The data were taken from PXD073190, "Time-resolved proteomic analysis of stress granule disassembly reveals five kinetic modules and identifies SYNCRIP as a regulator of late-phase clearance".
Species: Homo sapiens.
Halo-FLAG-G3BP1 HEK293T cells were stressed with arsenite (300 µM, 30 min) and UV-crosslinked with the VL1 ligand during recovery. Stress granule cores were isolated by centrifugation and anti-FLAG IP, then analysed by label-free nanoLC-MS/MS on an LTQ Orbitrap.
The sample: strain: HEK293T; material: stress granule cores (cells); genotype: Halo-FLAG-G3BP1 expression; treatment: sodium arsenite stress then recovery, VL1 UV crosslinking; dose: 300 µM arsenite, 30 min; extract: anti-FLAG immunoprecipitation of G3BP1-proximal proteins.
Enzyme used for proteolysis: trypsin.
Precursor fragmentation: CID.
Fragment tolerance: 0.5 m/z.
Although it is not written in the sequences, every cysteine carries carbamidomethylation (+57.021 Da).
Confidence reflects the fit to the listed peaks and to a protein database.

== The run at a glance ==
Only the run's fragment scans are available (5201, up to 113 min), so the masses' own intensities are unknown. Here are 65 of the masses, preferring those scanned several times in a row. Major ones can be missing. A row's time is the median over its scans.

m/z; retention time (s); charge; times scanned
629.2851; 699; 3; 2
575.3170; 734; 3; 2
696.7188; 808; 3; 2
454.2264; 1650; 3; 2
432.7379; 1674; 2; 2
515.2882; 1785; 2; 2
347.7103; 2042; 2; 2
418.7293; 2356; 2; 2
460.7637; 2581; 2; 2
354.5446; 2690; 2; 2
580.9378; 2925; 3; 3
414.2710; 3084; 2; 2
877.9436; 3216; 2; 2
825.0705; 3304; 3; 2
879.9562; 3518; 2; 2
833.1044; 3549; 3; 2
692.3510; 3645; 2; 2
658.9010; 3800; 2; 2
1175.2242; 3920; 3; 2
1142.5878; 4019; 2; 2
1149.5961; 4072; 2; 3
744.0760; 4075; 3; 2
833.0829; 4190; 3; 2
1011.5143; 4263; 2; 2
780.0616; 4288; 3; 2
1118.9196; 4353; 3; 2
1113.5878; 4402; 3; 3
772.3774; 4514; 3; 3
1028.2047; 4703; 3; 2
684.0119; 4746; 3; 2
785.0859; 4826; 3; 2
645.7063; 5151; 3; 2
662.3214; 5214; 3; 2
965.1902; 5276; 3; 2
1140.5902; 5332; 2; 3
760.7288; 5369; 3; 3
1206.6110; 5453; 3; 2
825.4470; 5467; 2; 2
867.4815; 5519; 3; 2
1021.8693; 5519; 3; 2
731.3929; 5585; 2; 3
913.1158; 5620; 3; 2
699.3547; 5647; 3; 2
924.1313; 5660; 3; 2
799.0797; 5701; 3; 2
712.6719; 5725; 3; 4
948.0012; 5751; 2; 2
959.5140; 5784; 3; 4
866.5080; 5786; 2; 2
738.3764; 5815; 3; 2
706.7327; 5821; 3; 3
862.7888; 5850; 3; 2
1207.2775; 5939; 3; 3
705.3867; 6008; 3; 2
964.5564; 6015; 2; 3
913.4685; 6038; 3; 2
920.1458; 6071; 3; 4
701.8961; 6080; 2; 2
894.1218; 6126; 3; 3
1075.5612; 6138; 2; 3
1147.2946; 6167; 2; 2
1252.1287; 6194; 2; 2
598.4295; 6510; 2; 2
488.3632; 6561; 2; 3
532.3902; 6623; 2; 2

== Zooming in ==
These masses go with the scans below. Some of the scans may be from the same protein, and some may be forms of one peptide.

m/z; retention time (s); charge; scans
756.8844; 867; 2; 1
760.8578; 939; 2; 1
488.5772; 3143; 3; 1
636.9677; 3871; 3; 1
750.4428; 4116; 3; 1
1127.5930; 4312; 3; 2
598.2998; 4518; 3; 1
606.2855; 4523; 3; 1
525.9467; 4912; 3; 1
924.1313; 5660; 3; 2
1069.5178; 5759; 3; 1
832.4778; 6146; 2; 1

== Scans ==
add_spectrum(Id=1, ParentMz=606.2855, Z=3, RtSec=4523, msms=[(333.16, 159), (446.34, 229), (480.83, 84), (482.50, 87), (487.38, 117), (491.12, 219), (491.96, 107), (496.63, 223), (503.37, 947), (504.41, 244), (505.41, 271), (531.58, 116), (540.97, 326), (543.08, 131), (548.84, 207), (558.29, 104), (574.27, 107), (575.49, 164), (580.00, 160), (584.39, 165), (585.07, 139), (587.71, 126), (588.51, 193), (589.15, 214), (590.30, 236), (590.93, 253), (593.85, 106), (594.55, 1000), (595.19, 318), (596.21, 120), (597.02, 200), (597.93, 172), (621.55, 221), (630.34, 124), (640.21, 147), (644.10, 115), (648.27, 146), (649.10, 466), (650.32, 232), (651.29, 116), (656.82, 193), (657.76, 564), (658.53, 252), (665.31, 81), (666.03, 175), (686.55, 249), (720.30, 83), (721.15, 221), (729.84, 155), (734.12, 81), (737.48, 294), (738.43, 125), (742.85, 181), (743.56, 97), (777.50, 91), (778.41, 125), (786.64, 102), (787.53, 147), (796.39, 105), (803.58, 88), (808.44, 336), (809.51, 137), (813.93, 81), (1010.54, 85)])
Fragment ions: -
Sequences that fit: no peptide assigned

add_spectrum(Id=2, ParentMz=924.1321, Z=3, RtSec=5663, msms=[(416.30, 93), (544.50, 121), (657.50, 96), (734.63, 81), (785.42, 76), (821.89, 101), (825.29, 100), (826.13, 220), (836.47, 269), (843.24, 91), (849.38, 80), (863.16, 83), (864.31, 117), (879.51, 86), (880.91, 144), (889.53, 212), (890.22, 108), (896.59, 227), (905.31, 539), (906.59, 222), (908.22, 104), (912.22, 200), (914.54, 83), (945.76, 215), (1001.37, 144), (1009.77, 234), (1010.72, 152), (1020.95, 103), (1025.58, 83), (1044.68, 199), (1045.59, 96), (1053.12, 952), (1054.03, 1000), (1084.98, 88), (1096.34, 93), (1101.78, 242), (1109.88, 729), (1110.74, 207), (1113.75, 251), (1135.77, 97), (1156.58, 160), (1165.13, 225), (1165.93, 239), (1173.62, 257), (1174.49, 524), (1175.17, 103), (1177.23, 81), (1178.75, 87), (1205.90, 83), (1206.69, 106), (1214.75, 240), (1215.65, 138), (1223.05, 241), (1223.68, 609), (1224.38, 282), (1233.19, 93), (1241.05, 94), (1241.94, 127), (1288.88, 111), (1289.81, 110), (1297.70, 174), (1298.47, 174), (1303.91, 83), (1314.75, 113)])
Fragment ions: -
Sequences that fit: unidentified

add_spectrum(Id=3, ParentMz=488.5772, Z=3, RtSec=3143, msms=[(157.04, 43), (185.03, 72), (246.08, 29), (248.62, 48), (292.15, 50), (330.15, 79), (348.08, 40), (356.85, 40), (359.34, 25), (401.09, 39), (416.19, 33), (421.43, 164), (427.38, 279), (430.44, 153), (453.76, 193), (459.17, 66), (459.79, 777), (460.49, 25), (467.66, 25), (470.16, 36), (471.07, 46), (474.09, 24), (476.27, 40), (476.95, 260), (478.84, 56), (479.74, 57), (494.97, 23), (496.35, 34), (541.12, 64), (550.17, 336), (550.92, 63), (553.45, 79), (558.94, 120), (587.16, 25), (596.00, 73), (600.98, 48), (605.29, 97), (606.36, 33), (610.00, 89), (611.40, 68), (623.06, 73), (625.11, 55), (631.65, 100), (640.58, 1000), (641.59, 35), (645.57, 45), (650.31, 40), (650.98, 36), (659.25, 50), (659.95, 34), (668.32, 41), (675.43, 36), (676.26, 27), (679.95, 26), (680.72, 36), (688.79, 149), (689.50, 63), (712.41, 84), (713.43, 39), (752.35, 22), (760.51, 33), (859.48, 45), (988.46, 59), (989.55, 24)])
Fragment ions: 359.34 (y3) | 496.35 (y4) | 611.40 (y5) | 712.41 (y6) | 356.85 (y6(2+)) | 859.48 (y7) | 430.44 (y7(2+)) | 988.46 (y8) | 558.94 (y9(2+)) | 640.58 (y10(2+)) | 688.79 (y11(2+)) | 459.79 (y11(3+)) | 185.03 (b2) | 348.08 (b3) | 476.27 (b4) | 605.29 (b5) | 752.35 (b6) | 610.00 (b10(2+)) | 453.76 (y11-H2O(3+)) | 459.17 (b4-NH3) | 421.43 (y7-H2O(2+) or y10-H2O(3+)) | 427.38 (b7(2+) or y10(3+)) | 631.65 (y10-H2O(2+) or y10-NH3(2+)) | 606.36 (b5 isotope) | 713.43 (y6 isotope) | 989.55 (y8 isotope)
Sequences that fit:
- SPYQEFTDHLVK	confident, 99%
Protein: Small ribosomal subunit protein uS5 (RPS2, P15880)

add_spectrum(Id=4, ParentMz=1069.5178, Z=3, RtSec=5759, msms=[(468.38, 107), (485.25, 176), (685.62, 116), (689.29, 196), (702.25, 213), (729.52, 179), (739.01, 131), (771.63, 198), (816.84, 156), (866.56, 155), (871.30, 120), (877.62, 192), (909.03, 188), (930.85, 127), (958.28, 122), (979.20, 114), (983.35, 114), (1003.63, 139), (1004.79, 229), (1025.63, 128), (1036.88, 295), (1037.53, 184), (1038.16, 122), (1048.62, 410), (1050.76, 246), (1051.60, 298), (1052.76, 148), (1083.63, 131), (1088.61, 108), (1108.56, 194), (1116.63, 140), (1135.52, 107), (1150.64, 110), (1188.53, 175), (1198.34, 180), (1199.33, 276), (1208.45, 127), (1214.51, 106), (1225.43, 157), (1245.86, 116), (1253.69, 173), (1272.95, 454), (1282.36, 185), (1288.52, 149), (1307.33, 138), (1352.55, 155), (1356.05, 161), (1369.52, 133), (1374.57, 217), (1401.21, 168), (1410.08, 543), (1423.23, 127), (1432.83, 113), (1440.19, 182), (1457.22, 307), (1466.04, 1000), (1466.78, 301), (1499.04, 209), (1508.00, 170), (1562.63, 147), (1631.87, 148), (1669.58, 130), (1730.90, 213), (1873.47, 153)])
Fragment ions: 1135.52 (y10) | 739.01 (y13(2+)) | 1051.60 (y20(2+)) | 1225.43 (y23(2+)) | 1253.69 (y24(2+)) | 1282.36 (y25(2+)) | 1432.83 (b15) | 1631.87 (b18) | 816.84 (b18(2+)) | 1730.90 (b19) | 1036.88 (b22(2+)) | 1188.53 (b25(2+)) | 1288.52 (b27(2+)) | 1352.55 (b28(2+)) | 1410.08 (b29(2+)) | 1466.04 (b30(2+)) | 485.25 (y4-H2O) | 1457.22 (b30-H2O(2+)) | 1508.00 (b31-H2O(2+))
Sequences that fit:
- GLSISGEGGAFEQQAAGAVLDLMGDEAQ[+0.9840]NLTR	doubtful, 10%
- GLSISGEGGAFEQQ[+0.9840]AAGAVLDLMGDEAQNLTR	doubtful, 10%
- GLSISGEGGAFEQQAAGAVLDLMGDEAQN[+0.9840]LTR	doubtful, 10%
- GLSISGEGGAFEQ[+0.9840]QAAGAVLDLMGDEAQNLTR	doubtful, 5%
Too few site-determining ions to place the modification firmly.
Protein: ATP-dependent RNA helicase DDX54 (DDX54, Q8TDD1), if the peptide is right

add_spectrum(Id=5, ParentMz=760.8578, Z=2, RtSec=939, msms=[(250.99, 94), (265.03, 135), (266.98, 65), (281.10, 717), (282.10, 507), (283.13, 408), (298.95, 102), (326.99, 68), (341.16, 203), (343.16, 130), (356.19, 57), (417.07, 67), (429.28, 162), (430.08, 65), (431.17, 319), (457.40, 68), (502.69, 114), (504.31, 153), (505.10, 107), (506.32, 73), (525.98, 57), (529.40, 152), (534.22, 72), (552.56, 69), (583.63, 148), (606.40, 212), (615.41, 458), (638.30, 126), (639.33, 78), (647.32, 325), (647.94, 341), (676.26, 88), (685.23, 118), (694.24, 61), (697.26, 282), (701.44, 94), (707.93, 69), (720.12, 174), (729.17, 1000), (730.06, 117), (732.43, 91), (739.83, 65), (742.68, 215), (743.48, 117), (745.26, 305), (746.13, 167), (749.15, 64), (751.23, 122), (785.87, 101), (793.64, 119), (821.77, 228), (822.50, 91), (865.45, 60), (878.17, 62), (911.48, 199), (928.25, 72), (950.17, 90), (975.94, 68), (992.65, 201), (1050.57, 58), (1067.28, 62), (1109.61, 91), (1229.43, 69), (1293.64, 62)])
Fragment ions: 529.40 (y4) | 1293.64 (y10) | 647.32 (y10(2+)) | 583.63 (b5) | 992.65 (b8) | 1050.57 (y8-NH3)
Sequences that fit:
- VKPEEM[+15.9949]M[+15.9949]DERPK	fairly confident, 90%
Protein: Apoptotic chromatin condensation inducer in the nucleus (ACIN1, Q9UKV3)

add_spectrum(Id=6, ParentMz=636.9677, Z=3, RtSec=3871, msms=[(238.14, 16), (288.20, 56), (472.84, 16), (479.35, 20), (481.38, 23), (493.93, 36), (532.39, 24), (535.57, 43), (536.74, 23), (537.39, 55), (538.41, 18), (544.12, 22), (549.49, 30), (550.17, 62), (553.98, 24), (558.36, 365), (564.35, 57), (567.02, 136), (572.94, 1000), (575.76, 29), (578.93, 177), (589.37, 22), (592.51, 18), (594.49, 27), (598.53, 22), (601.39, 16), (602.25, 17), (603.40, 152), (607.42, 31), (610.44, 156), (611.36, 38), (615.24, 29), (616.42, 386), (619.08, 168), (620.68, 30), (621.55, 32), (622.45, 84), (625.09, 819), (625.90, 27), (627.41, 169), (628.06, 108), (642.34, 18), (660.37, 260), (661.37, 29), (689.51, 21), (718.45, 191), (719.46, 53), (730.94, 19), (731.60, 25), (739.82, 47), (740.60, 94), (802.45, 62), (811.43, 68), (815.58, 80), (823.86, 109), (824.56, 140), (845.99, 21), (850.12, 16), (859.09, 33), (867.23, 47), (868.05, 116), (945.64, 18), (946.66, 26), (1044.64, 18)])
Fragment ions: 288.20 (y2) | 532.39 (y4) | 660.37 (y5) | 740.60 (y13(2+)) | 824.56 (y15(2+)) | 575.76 (b12(2+)) | 625.09 (b13(2+)) | 689.51 (b14(2+)) | 811.43 (b16(2+)) | 567.02 (b12-H2O(2+)) | 616.42 (b13-H2O(2+)) | 868.05 (y16(2+) or b17(2+)) | 661.37 (y5 isotope)
Sequences that fit:
- SSSPAPADIAQTVQEDLR plus an aluminium ion in place of three protons (+23.958 Da), site not determined	tentative, 40%
Protein: Ras GTPase-activating protein-binding protein 1 (G3BP1, Q13283), if the peptide is right

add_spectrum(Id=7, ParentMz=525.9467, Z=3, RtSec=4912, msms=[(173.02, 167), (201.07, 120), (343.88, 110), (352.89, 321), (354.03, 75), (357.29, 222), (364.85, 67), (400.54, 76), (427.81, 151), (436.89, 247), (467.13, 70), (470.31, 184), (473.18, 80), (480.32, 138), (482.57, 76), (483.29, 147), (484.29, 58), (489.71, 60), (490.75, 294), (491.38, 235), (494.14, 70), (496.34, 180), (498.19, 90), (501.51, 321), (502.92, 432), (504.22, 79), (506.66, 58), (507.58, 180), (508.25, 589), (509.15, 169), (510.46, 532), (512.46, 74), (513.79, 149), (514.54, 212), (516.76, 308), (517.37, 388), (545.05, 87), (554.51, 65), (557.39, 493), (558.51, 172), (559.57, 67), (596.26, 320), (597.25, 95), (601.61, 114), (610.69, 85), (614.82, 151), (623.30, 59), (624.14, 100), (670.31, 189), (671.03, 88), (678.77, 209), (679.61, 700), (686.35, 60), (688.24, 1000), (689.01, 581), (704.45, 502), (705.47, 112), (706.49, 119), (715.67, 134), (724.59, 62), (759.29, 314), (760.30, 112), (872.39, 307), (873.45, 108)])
Fragment ions: 357.29 (y3) | 470.31 (y4) | 557.39 (y5) | 704.45 (y6) | 352.89 (y6(2+)) | 490.75 (y8(2+)) | 624.14 (y10(2+)) | 688.24 (y11(2+)) | 201.07 (b2) | 483.29 (b4) | 596.26 (b5) | 759.29 (b6) | 872.39 (b7) | 436.89 (b7(2+)) | 510.46 (b8(2+)) | 715.67 (b12(2+)) | 686.35 (y6-H2O) | 343.88 (y6-H2O(2+)) | 427.81 (b7-H2O(2+)) | 501.51 (b8-H2O(2+)) | 706.49 (b12-H2O(2+)) | 484.29 (b4 isotope) | 558.51 (y5 isotope) | 597.25 (b5 isotope) | 705.47 (y6 isotope) | 760.30 (b6 isotope) | 873.45 (b7 isotope)
Sequences that fit:
- SLEEIYLFSLPIK with an aluminium ion in place of three protons (+23.958 Da) (unlocalised)	fairly confident, 90%
Protein: Small ribosomal subunit protein uS5 (RPS2, P15880)

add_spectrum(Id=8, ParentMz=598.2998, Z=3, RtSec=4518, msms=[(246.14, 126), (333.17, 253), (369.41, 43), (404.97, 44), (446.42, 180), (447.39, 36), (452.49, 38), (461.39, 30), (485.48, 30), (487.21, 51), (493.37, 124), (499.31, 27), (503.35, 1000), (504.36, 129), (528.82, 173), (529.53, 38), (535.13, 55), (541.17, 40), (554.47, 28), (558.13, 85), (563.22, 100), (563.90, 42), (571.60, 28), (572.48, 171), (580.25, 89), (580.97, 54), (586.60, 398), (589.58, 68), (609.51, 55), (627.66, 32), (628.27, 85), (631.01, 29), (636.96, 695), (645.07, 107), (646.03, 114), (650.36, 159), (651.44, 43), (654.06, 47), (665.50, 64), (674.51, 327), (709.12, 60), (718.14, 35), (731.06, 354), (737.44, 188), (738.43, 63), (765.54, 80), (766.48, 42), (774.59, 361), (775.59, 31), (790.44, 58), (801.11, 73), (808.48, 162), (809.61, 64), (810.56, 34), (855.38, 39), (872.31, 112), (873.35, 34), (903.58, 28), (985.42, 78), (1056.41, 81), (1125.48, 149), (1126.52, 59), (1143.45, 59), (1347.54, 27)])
Fragment ions: 246.14 (y2) | 333.17 (y3) | 446.42 (y4) | 503.35 (y5) | 650.36 (y6) | 737.44 (y7) | 369.41 (y7(2+)) | 808.48 (y8) | 461.39 (y9(2+)) | 654.06 (y13(2+)) | 718.14 (y14(2+)) | 487.21 (b5) | 558.13 (b6) | 872.31 (b9) | 985.42 (b10) | 493.37 (b10(2+)) | 1056.41 (b11) | 528.82 (b11(2+)) | 1143.45 (b12) | 572.48 (b12(2+)) | 646.03 (b13(2+)) | 1347.54 (b14) | 674.51 (b14(2+)) | 731.06 (b15(2+)) | 774.59 (b16(2+)) | 790.44 (y8-H2O) | 541.17 (b6-NH3) | 628.27 (b7-NH3) | 855.38 (b9-NH3) | 1125.48 (b12-H2O) | 563.22 (b12-H2O(2+)) | 636.96 (b13-H2O(2+)) | 765.54 (b16-H2O(2+)) | 645.07 (b7 or y13-H2O(2+)) | 447.39 (y4 isotope) | 504.36 (y5 isotope) | 651.44 (y6 isotope) | 738.43 (y7 isotope) | 809.61 (y8 isotope) | 873.35 (b9 isotope)
Sequences that fit:
- GDADQASNILASFGLSAR	confident, 99%
Protein: Matrin-3 (MATR3, P43243)

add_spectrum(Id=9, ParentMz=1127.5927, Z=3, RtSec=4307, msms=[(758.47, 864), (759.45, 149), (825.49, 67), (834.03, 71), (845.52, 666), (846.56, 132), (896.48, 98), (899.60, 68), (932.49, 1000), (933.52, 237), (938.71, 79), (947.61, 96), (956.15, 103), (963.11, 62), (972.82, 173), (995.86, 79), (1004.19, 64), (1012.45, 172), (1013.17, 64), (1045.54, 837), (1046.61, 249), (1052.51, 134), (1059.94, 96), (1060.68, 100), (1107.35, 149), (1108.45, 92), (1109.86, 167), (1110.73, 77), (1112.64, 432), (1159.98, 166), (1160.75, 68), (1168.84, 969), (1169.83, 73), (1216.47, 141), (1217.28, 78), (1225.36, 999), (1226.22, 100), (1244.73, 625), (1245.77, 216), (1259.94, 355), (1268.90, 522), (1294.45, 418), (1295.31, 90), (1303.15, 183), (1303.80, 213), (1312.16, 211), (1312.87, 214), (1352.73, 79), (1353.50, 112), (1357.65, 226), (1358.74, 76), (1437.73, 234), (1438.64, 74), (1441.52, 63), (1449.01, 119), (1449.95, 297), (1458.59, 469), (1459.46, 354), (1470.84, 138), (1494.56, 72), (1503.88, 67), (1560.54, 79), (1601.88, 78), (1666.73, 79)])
Fragment ions: 899.60 (y8) | 972.82 (y17(2+)) | 1225.36 (y22(2+)) | 1268.90 (y23(2+)) | 845.52 (b7) | 932.49 (b8) | 1437.73 (b13) | 1012.45 (y9-H2O) | 846.56 (b7 isotope) | 933.52 (b8 isotope) | 1438.64 (b13 isotope)
Sequences that fit:
- MFPTIRVSFSGVDPEAKYIVLMDIVPVDNK	fairly confident, 90%
Protein: T-box transcription factor TBX20 (TBX20, Q9UMR3)

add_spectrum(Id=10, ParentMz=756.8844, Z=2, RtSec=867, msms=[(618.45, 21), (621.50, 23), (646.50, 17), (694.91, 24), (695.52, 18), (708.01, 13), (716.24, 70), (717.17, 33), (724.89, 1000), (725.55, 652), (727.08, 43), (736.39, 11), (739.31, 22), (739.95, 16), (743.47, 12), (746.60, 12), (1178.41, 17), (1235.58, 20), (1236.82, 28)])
Fragment ions: 621.50 (b12(2+)) | 618.45 (b7-NH3)
Sequences that fit:
- GRPGPVAGHHQM[+15.9949]PR	tentative, 60%
Protein: Protein transport protein Sec31A (SEC31A, O94979), if the peptide is right

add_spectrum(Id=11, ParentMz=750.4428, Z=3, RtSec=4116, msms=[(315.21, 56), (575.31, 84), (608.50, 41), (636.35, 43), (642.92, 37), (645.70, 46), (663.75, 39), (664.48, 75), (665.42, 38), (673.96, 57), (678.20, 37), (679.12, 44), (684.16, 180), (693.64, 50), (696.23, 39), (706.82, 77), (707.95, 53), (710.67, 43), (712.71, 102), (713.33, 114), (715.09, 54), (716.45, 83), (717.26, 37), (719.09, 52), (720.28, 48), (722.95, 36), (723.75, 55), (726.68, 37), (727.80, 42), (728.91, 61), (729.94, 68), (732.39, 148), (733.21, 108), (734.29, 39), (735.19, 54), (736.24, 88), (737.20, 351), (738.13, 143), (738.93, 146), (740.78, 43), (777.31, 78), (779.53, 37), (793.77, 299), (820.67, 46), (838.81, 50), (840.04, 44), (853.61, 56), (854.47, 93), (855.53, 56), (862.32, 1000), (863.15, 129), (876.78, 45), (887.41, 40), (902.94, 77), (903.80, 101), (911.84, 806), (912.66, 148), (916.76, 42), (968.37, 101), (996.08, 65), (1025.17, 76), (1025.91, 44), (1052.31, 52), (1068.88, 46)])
Fragment ions: 693.64 (y12(2+)) | 737.20 (y13(2+)) | 793.77 (y14(2+)) | 862.32 (y15(2+)) | 575.31 (y15(3+)) | 911.84 (y16(2+)) | 968.37 (y17(2+)) | 1025.17 (y18(2+)) | 684.16 (y18(3+)) | 1068.88 (y19(2+)) | 315.21 (b3) | 664.48 (b6) | 673.96 (b12(2+)) | 1052.31 (b19(2+)) | 665.42 (b6 isotope)
Sequences that fit:
- ISNIVHISNLVRPFTLGQLK	confident, 99%
Protein: Apoptotic chromatin condensation inducer in the nucleus (ACIN1, Q9UKV3)

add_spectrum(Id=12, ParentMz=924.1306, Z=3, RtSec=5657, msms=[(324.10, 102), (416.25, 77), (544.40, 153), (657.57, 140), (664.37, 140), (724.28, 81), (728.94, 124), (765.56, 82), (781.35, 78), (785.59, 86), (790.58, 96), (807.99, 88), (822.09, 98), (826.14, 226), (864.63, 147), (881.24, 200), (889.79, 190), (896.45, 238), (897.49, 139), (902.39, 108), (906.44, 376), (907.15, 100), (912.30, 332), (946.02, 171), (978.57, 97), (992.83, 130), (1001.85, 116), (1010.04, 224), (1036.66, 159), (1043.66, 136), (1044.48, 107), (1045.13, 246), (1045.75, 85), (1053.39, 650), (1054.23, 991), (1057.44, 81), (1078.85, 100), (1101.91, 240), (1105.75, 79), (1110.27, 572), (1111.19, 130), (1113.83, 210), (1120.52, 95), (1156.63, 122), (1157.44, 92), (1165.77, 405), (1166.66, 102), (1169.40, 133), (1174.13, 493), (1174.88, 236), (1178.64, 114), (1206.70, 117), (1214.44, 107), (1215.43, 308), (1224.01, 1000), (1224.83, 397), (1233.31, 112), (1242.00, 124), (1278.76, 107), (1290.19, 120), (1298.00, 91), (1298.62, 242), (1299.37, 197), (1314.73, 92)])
Fragment ions: -
Sequences that fit: no peptide assigned

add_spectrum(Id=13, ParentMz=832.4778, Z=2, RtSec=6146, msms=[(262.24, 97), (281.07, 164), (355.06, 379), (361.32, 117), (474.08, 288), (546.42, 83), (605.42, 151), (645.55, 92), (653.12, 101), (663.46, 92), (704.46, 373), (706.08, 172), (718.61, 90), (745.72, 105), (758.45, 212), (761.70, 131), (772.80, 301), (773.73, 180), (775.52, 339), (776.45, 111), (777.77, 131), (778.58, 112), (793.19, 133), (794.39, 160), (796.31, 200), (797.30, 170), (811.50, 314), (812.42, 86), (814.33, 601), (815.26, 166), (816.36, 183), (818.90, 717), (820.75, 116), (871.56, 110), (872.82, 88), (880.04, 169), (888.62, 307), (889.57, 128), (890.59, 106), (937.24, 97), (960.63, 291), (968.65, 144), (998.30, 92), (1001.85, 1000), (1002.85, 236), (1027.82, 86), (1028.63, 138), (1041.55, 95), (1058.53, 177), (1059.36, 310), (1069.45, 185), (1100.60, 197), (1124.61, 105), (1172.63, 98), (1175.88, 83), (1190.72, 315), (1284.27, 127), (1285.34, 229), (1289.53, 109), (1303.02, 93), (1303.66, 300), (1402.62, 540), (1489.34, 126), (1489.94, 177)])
Fragment ions: 262.24 (y2) | 361.32 (y3) | 605.42 (y5) | 704.46 (y6) | 775.52 (y7) | 888.62 (y8) | 1001.85 (y9) | 1100.60 (y10) | 663.46 (b6) | 960.63 (b9) | 1190.72 (b11) | 1303.66 (b12) | 1402.62 (b13) | 1489.94 (b14) | 546.42 (b5-H2O) | 645.55 (b6-H2O) | 1041.55 (b10-H2O) | 1172.63 (b11-H2O) | 758.45 (b7-H2O or y7-NH3) | 871.56 (b8-H2O or y8-NH3) | 1002.85 (y9 isotope)
Sequences that fit:
- ETGYLVLIAVMLVSR	confident, 99%
Protein: ATP-binding cassette sub-family D member 3 (ABCD3, P28288)

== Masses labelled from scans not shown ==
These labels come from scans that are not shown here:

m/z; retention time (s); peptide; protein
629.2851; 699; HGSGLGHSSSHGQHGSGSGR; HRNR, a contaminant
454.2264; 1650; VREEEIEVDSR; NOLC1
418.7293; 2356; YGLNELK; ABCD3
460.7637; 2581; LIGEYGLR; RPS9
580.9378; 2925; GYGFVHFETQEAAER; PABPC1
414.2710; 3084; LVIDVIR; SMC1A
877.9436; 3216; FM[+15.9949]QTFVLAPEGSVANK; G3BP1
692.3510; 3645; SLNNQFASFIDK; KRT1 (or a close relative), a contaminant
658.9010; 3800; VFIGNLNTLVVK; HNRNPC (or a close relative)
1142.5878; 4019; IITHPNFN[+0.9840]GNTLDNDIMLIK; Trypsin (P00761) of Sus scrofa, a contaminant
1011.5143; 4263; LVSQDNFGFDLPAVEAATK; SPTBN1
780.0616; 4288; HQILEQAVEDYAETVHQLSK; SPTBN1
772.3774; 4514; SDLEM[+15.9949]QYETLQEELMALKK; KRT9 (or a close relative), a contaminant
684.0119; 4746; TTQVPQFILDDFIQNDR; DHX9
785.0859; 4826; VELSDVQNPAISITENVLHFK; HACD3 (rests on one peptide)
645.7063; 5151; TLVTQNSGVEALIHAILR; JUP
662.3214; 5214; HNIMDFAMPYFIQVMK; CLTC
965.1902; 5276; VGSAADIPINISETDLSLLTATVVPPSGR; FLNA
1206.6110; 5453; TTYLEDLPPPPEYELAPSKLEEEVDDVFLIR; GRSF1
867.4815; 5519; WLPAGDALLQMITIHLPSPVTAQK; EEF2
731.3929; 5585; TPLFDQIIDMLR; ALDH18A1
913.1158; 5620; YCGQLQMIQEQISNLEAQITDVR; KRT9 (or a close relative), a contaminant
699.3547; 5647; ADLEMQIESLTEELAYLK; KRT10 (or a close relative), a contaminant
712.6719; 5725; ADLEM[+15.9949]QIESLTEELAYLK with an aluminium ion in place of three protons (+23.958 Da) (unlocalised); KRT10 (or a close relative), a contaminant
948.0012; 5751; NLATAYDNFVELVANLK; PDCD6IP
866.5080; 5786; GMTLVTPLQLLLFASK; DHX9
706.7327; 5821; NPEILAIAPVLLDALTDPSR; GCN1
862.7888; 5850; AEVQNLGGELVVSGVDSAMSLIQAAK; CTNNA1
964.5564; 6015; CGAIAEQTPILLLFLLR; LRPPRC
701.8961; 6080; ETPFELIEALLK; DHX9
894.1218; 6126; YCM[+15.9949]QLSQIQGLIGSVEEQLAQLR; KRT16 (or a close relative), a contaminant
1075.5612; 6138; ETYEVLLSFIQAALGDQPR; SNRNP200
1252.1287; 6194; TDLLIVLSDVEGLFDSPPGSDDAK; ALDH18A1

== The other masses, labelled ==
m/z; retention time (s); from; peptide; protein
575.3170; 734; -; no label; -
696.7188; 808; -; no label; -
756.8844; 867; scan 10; GRPGPVAGHHQM[+15.9949]PR (uncertain); SEC31A, if the peptide is right
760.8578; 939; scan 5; VKPEEM[+15.9949]M[+15.9949]DERPK; ACIN1
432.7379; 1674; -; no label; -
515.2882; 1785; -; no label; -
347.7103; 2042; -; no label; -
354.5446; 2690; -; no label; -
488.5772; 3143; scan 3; SPYQEFTDHLVK; RPS2
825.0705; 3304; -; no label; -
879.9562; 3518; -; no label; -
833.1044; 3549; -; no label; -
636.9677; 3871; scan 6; SSSPAPADIAQTVQEDLR and an aluminium ion in place of three protons (+23.958 Da), position not fixed by the fragments (only a guess); G3BP1, if the peptide is right
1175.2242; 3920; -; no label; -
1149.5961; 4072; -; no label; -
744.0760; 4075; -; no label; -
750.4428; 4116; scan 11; ISNIVHISNLVRPFTLGQLK; ACIN1
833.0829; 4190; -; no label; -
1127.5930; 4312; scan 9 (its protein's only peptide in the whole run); MFPTIRVSFSGVDPEAKYIVLMDIVPVDNK; TBX20 (rests on one peptide)
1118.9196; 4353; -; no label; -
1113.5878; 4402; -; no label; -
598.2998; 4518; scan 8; GDADQASNILASFGLSAR; MATR3
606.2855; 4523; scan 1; no label; -
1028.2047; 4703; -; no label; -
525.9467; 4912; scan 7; SLEEIYLFSLPIK with an aluminium ion in place of three protons (+23.958 Da) (unlocalised); RPS2
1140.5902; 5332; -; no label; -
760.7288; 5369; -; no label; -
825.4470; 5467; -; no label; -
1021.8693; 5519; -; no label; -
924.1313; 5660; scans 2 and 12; no label; -
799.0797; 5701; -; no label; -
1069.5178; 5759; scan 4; GLSISGEGGAFEQQAAGAVLDLMGDEAQ[+0.9840]NLTR (only a guess); DDX54, if the peptide is right
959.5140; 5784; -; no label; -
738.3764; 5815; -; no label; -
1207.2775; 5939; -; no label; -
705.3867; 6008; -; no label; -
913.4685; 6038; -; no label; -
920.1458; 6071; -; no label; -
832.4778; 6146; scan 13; ETGYLVLIAVMLVSR; ABCD3
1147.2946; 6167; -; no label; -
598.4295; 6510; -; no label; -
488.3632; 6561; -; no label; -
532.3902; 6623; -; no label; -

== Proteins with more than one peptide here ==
- Scans 3 and 7: 2 peptides of Small ribosomal subunit protein uS5 (RPS2, P15880). These scans cover residues 77-89 and 264-275 of its 293 residues.
- Scans 5 and 11: 2 peptides of Apoptotic chromatin condensation inducer in the nucleus (ACIN1, Q9UKV3). These scans cover residues 314-325 and 1010-1029 of its 1341 residues.